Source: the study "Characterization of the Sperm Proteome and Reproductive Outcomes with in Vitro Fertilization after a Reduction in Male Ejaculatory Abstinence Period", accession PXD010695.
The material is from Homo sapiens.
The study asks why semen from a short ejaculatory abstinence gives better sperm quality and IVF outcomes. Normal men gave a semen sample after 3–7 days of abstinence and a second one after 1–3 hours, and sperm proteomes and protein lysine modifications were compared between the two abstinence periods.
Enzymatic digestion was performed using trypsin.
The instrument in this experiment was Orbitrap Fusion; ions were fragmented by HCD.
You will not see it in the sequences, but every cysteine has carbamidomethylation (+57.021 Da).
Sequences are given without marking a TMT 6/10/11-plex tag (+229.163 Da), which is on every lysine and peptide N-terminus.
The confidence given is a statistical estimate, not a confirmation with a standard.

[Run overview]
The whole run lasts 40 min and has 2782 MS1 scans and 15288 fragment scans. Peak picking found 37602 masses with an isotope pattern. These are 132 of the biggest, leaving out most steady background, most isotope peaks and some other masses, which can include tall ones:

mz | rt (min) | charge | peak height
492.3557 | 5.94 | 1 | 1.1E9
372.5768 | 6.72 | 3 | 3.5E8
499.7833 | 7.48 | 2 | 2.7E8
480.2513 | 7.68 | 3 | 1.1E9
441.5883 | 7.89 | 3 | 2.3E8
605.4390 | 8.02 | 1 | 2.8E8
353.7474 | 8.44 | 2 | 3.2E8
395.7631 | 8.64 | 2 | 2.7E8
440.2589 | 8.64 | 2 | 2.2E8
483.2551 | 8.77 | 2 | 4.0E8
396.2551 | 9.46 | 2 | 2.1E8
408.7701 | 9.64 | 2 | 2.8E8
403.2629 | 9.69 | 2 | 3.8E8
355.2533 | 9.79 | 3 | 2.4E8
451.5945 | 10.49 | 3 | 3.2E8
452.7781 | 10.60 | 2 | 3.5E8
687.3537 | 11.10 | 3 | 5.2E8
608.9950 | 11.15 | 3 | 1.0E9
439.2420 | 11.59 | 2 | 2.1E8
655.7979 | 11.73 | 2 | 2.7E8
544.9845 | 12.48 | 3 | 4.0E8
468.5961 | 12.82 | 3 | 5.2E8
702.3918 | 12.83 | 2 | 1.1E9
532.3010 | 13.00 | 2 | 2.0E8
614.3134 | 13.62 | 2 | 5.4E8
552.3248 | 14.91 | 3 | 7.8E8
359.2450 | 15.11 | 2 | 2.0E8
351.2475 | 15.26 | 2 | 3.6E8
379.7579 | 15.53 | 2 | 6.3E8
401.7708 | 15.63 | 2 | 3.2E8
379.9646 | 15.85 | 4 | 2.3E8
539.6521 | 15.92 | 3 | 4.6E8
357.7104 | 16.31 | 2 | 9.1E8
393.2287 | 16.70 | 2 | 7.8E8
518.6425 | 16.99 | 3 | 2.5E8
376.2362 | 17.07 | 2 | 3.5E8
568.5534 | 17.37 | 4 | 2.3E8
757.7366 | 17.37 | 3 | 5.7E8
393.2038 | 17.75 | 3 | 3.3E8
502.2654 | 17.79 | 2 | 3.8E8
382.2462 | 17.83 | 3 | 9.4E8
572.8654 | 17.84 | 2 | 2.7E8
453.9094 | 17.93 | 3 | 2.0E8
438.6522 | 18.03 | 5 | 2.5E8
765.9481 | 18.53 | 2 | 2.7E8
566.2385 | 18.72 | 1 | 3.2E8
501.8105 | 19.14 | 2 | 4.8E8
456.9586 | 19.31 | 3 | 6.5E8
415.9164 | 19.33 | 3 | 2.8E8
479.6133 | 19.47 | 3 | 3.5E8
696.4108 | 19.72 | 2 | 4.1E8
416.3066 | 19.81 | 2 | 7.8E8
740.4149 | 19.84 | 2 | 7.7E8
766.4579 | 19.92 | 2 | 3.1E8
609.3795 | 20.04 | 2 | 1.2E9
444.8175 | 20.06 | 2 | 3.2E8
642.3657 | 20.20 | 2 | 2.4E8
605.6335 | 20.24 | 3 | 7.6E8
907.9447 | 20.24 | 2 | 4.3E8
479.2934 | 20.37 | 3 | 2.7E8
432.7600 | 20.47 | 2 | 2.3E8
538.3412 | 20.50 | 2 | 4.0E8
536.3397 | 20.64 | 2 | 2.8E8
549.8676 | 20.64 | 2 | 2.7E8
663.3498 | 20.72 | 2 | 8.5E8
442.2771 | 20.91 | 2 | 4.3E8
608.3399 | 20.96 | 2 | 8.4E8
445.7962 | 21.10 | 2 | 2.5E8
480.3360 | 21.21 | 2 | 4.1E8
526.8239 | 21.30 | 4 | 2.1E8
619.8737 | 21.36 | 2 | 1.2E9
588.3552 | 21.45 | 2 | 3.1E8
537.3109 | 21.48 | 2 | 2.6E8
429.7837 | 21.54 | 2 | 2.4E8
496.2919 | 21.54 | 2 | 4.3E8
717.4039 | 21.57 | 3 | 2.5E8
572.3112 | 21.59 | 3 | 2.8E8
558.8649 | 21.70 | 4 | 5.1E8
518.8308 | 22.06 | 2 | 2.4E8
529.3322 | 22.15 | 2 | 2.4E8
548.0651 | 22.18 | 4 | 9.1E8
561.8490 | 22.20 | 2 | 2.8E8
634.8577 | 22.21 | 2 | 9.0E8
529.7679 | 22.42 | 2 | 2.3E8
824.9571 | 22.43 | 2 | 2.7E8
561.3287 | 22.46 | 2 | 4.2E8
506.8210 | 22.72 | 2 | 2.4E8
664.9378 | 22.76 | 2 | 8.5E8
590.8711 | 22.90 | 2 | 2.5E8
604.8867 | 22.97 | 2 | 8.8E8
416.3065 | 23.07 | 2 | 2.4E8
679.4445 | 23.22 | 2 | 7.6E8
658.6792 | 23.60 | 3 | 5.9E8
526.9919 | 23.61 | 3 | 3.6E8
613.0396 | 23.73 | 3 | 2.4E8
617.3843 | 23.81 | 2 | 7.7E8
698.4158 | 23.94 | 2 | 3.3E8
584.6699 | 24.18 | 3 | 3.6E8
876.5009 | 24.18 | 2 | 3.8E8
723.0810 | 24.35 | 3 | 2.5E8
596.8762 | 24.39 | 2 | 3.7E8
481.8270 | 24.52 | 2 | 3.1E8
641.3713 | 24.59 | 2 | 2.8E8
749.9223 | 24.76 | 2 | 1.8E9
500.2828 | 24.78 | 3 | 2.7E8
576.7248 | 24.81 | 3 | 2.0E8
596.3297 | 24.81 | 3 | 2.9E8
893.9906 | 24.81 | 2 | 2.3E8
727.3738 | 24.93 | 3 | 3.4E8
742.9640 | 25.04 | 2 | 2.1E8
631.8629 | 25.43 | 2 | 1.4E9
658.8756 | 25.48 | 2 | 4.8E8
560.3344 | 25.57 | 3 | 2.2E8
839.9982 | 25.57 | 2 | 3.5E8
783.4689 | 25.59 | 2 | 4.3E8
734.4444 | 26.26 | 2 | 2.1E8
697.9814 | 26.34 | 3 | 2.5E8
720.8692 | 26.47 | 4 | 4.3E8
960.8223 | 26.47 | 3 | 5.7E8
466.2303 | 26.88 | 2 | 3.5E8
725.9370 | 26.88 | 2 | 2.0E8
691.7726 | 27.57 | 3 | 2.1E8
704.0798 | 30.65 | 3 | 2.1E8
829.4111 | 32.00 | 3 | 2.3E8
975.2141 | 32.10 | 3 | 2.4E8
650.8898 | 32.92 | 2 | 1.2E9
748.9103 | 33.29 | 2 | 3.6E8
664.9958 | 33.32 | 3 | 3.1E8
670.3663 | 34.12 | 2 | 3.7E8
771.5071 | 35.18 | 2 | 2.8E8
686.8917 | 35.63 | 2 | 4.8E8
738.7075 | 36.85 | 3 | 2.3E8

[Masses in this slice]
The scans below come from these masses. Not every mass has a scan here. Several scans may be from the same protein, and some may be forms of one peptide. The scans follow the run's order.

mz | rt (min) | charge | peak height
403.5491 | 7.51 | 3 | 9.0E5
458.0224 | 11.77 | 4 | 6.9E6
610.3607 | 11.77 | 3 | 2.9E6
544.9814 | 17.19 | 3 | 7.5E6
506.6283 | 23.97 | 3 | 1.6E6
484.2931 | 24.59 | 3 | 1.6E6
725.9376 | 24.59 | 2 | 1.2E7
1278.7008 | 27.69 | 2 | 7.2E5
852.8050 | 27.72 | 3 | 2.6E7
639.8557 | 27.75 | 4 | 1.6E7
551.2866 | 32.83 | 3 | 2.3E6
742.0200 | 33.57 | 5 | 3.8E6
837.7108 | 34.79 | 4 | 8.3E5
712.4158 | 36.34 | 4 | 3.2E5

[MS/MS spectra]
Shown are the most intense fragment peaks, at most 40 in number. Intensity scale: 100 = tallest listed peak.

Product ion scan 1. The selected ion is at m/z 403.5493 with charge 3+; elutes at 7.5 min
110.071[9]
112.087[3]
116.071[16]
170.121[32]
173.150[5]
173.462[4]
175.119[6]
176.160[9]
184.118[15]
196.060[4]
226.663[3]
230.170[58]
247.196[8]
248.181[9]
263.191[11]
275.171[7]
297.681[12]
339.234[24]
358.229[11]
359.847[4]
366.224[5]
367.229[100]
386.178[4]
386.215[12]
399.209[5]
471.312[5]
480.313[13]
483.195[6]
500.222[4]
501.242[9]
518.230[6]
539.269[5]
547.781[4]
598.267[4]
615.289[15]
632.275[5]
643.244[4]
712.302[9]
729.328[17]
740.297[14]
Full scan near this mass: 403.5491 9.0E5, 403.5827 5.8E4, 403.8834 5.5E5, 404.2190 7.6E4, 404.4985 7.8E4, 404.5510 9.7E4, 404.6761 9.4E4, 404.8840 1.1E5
Fragment ions: -
Top hit: unassigned

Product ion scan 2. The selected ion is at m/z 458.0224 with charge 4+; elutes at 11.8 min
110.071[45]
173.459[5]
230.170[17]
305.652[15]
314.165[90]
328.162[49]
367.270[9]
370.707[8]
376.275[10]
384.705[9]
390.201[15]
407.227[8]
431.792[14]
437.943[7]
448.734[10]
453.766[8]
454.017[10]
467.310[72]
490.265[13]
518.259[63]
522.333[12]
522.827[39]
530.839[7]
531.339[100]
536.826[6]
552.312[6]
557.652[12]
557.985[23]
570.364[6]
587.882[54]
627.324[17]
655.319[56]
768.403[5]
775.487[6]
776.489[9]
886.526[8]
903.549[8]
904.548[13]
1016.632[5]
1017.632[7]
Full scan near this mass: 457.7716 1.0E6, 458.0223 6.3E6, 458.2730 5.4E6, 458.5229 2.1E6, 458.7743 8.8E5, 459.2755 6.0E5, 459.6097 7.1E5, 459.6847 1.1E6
Fragment ions: 376.275: y1+, 367.270: y2++, 431.792: y3++, 467.310: y4++, 531.339: y5++, 587.882: y6++, 437.943: y7+++, 390.201: b1+, 518.259: b2+, 655.319: b3+, 328.162: b3++, 768.403: b4+, 384.705: b4++, 448.734: b5++, 522.333: y5-H2O++, 522.827: y5-NH3++, 490.265: a2+, 627.324: a3+, 453.766: prec-NH3++++, 110.071: imm. H, 230.170: intact tag, 454.017: prec-NH3++++ 13C
Top hit: CQHLQAEKK (0.99)

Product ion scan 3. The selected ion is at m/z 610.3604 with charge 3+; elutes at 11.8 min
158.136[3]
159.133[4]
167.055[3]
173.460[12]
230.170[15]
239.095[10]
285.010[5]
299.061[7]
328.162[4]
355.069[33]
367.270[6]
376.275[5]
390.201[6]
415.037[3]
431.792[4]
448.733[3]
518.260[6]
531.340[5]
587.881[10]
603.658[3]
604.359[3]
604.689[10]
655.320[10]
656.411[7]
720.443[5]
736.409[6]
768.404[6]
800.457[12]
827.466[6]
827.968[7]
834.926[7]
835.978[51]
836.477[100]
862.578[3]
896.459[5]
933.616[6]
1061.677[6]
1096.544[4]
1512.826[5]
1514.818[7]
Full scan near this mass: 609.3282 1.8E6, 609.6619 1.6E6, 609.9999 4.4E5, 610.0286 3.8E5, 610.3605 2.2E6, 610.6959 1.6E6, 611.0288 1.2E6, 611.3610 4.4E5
Same neutral mass as scan 2, in a different charge state and at about the same time. Recurring here: scan 2's b3++, b4+, b5++, y1+, y2++, y3++, y5++ and y6++.
Fragment ions: 376.275: y1+, 367.270: y2++, 862.578: y3+, 431.792: y3++, 933.616: y4+, 1061.677: y5+, 531.340: y5++, 587.881: y6++, 656.411: y7++, 720.443: y8++, 390.201: b1+, 518.260: b2+, 655.320: b3+, 328.162: b3++, 768.404: b4+, 896.459: b5+, 448.733: b5++, 1096.544: b7+, 604.359: prec-H2O+++, 604.689: prec-NH3+++, 230.170: intact tag
Top hit: CQHLQAEKK (0.99)

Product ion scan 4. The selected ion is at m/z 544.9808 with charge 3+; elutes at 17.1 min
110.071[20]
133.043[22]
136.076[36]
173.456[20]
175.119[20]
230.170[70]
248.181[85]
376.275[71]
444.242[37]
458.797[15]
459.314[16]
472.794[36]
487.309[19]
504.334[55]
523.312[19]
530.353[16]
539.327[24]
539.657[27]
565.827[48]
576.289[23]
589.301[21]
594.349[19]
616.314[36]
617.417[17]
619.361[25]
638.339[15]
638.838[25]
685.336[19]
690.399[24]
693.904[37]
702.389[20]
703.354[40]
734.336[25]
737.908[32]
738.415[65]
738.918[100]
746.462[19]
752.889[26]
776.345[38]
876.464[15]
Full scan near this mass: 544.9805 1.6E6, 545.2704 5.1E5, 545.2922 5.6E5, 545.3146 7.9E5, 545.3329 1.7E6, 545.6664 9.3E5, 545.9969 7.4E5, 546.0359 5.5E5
Fragment ions: 376.275: y1+, 504.334: y2+, 617.417: y3+, 746.462: y4+, 444.242: b6++, 487.309: y2-NH3+, 230.170: intact tag
Top hit: ITDRGDELQK (0.90)

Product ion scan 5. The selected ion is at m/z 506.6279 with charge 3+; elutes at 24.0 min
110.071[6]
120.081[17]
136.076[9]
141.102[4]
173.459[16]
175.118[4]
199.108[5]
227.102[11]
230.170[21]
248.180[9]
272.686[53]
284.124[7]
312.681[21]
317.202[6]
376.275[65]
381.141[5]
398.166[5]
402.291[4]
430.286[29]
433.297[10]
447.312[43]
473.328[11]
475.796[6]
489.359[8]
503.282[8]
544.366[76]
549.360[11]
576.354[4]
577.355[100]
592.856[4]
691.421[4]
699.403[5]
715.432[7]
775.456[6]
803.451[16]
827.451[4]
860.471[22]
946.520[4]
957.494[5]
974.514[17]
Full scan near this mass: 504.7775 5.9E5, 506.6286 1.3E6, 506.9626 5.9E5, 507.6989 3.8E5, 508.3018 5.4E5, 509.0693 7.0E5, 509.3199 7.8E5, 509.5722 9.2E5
Fragment ions: 376.275: y1+, 447.312: y2+, 544.366: y3+, 272.686: y3++, 715.432: y5+, 317.202: b1+, 430.286: b2+, 577.355: b3+, 803.451: b5+, 860.471: b6+, 974.514: b7+, 827.451: y6-NH3+, 957.494: b7-NH3+, 402.291: a2+, 549.360: a3+, 775.456: a5+, 946.520: a7+, 199.108: int PE-CO, 227.102: int PE, 284.124: int PEG, 398.166: int PEGN, 120.081: imm. F, 230.170: intact tag
Top hit: SLFPEGNPAK (0.99)

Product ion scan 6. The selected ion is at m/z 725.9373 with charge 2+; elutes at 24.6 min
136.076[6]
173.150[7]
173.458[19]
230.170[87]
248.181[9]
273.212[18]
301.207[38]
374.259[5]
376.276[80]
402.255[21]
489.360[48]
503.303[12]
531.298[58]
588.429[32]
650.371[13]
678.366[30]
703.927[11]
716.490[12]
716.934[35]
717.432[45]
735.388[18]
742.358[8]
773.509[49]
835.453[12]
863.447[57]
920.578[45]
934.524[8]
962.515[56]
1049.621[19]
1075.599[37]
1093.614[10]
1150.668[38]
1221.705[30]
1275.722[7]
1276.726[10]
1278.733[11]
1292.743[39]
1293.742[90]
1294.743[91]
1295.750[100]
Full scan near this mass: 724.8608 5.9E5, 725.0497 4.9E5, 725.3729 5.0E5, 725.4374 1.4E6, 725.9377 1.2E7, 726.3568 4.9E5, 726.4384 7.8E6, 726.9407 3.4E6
Fragment ions: 376.276: y1+, 489.360: y2+, 588.429: y3+, 716.490: y4+, 773.509: y5+, 920.578: y6+, 1049.621: y7+, 1150.668: y8+, 301.207: b1+, 402.255: b2+, 531.298: b3+, 678.366: b4+, 735.388: b5+, 863.447: b6+, 962.515: b7+, 1075.599: b8+, 273.212: a1+, 374.259: a2+, 503.303: a3+, 650.371: a4+, 835.453: a6+, 934.524: a7+, 716.934: prec-H2O++, 230.170: intact tag, 717.432: prec-H2O++ 13C
Top hit: ATEFGQVLK (0.99)

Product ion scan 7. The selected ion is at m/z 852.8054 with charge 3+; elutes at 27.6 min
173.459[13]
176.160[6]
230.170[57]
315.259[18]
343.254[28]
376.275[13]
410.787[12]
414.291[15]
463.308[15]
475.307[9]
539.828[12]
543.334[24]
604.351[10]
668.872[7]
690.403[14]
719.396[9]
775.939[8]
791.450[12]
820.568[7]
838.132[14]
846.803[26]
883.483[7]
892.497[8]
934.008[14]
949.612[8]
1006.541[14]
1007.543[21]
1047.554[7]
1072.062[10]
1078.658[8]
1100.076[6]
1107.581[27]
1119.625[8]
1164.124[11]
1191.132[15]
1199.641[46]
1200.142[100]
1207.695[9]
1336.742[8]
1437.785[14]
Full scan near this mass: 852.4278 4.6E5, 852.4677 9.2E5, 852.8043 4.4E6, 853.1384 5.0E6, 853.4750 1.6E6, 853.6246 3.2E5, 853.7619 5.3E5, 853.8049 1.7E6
Fragment ions: 376.275: y1+, 463.308: y2+, 820.568: y3+, 410.787: y3++, 949.612: y4+, 475.307: y4++, 1078.658: y5+, 539.828: y5++, 1207.695: y6+, 604.351: y6++, 1336.742: y7+, 668.872: y7++, 1437.785: y8+, 719.396: y8++, 775.939: y9++, 883.483: y11++, 934.008: y12++, 1007.543: y13++, 1072.062: y14++, 1107.581: y15++, 343.254: b1+, 414.291: b2+, 543.334: b3+, 690.403: b4+, 791.450: b5+, 892.497: b6+, 1006.541: b7+, 1119.625: b8+, 1047.554: b14++, 315.259: a1+, 846.803: prec-H2O+++, 230.170: intact tag
Top hit: IAEFTTNLTEEEEKSK (0.99)

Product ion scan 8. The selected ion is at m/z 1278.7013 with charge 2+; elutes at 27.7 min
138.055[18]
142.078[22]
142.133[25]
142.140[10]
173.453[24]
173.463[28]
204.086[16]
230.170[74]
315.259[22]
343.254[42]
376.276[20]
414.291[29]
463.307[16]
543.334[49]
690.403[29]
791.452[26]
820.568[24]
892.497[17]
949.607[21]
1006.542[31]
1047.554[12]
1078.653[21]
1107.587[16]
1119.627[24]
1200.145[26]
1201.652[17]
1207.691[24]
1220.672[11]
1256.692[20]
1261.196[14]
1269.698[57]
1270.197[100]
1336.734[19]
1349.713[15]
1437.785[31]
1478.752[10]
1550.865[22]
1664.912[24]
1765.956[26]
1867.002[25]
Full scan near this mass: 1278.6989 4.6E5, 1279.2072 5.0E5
The same neutral mass as scan 7, at another charge and at about the same time. Shared peaks include that scan's y2+, y3+, y4+, y5+, y6+, y7+, y8+ and y15++.
Fragment ions: 376.276: y1+, 463.307: y2+, 820.568: y3+, 949.607: y4+, 1078.653: y5+, 1207.691: y6+, 1336.734: y7+, 1437.785: y8+, 1550.865: y9+, 1664.912: y10+, 1765.956: y11+, 1867.002: y12+, 1107.587: y15++, 343.254: b1+, 414.291: b2+, 543.334: b3+, 690.403: b4+, 791.452: b5+, 892.497: b6+, 1006.542: b7+, 1119.627: b8+, 1220.672: b9+, 1349.713: b10+, 1478.752: b11+, 1047.554: b14++, 315.259: a1+, 1269.698: prec-H2O++, 1270.197: prec-NH3++, 230.170: intact tag
Top hit: IAEFTTNLTEEEEKSK (0.99)

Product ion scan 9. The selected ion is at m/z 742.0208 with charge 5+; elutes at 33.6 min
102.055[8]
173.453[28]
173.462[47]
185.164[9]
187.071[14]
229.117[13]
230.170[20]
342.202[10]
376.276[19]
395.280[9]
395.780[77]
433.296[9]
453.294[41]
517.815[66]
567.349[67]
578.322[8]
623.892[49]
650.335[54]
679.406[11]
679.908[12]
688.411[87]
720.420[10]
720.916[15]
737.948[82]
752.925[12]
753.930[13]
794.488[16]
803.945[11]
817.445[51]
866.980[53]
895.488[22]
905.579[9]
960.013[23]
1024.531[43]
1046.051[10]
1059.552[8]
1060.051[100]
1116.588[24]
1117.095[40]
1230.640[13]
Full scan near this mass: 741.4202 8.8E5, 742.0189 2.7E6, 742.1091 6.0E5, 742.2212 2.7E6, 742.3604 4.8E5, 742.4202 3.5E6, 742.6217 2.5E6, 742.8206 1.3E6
Fragment ions: 376.276: y1+, 395.780: y3++, 905.579: y4+, 453.294: y4++, 517.815: y5++, 567.349: y6++, 623.892: y7++, 737.948: y9++, 794.488: y10++, 650.335: b4+, 752.925: b10++, 817.445: b11++, 866.980: b12++, 895.488: b13++, 960.013: b14++, 1024.531: b15++, 1060.051: b16++, 1116.588: b17++, 1230.640: b19++, 187.071: int GE, 229.117: int EV, 342.202: int IVE, 102.055: imm. E, 230.170: intact tag, 1117.095: b17++ 13C
Top hit: SGFEPASLKEEVGEEAIVELVEN[+0.9840]GKK (0.98)

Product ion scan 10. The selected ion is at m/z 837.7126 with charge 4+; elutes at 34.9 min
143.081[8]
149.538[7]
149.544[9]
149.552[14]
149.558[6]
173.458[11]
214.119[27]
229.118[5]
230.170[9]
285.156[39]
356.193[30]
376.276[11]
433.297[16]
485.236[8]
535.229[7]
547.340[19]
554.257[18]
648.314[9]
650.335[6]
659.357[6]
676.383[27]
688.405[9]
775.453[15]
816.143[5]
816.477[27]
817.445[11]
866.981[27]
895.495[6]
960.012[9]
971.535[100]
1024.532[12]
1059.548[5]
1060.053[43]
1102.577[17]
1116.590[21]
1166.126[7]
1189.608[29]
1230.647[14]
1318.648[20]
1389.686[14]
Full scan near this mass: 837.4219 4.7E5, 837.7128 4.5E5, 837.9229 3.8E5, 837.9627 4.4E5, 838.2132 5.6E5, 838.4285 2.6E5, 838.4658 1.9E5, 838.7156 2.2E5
Relative to scan 9, this peptide measures about 358.25 Da lighter. The peaks in common include scan 9's b12++, b13++, b14++, b15++, b16++, b17++, b19++ and y1+. Moved by the same mass: scan 9's y4+ to 547.340 (y3+ here).
Fragment ions: 376.276: y1+, 433.297: y2+, 547.340: y3+, 676.383: y4+, 775.453: y5+, 650.335: b4+, 688.405: b9++, 817.445: b11++, 866.981: b12++, 895.495: b13++, 960.012: b14++, 1024.532: b15++, 1060.053: b16++, 1116.590: b17++, 1166.126: b18++, 1230.647: b19++, 659.357: y4-NH3+, 230.170: intact tag
Top hit: SGFEPASLKEEVGEEAIVELVENGK (0.99)

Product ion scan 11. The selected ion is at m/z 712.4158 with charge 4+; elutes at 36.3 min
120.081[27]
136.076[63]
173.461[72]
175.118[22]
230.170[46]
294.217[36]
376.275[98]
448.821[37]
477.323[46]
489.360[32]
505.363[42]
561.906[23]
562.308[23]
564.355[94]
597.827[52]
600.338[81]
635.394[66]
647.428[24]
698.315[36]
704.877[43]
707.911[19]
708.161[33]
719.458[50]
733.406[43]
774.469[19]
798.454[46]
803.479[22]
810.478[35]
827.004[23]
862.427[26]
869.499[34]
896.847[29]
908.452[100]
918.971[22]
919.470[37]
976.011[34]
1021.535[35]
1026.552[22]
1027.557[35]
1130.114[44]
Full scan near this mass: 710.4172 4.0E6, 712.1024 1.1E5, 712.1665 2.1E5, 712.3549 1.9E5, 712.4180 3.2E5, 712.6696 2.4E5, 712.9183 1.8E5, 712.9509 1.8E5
Fragment ions: -
Top hit: unknown

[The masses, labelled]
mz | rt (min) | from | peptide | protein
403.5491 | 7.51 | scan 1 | unlabelled | -
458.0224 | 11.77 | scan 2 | CQHLQAEKK | MYH9
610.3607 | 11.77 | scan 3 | CQHLQAEKK | MYH9
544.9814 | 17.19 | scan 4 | ITDRGDELQK | EFCAB6
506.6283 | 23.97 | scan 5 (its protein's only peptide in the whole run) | SLFPEGNPAK | MYO1B (rests on one peptide)
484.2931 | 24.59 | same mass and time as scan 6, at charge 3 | ATEFGQVLK | EFCAB6
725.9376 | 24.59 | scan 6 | ATEFGQVLK | EFCAB6
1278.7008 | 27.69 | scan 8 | IAEFTTNLTEEEEKSK | MYH9
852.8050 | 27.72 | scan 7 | IAEFTTNLTEEEEKSK | MYH9
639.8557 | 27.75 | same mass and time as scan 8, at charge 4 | IAEFTTNLTEEEEKSK | MYH9
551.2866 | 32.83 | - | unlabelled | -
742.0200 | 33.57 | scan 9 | SGFEPASLKEEVGEEAIVELVEN[+0.9840]GKK | MYH9
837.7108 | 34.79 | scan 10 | SGFEPASLKEEVGEEAIVELVENGK | MYH9
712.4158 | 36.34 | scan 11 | unlabelled | -

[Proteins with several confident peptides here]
- Scans 2, 3, 7, 8, 9 and 10: 4 peptides of Myosin-9 (MYH9, P35579). These scans cover residues 39-64, 931-939 and 1001-1016 of its 1960 residues.
- Scans 4 and 6: 2 peptides of EF-hand calcium-binding domain-containing protein 6 (EFCAB6, Q5THR3). These scans cover residues 68-77 and 1091-1099 of its 1501 residues.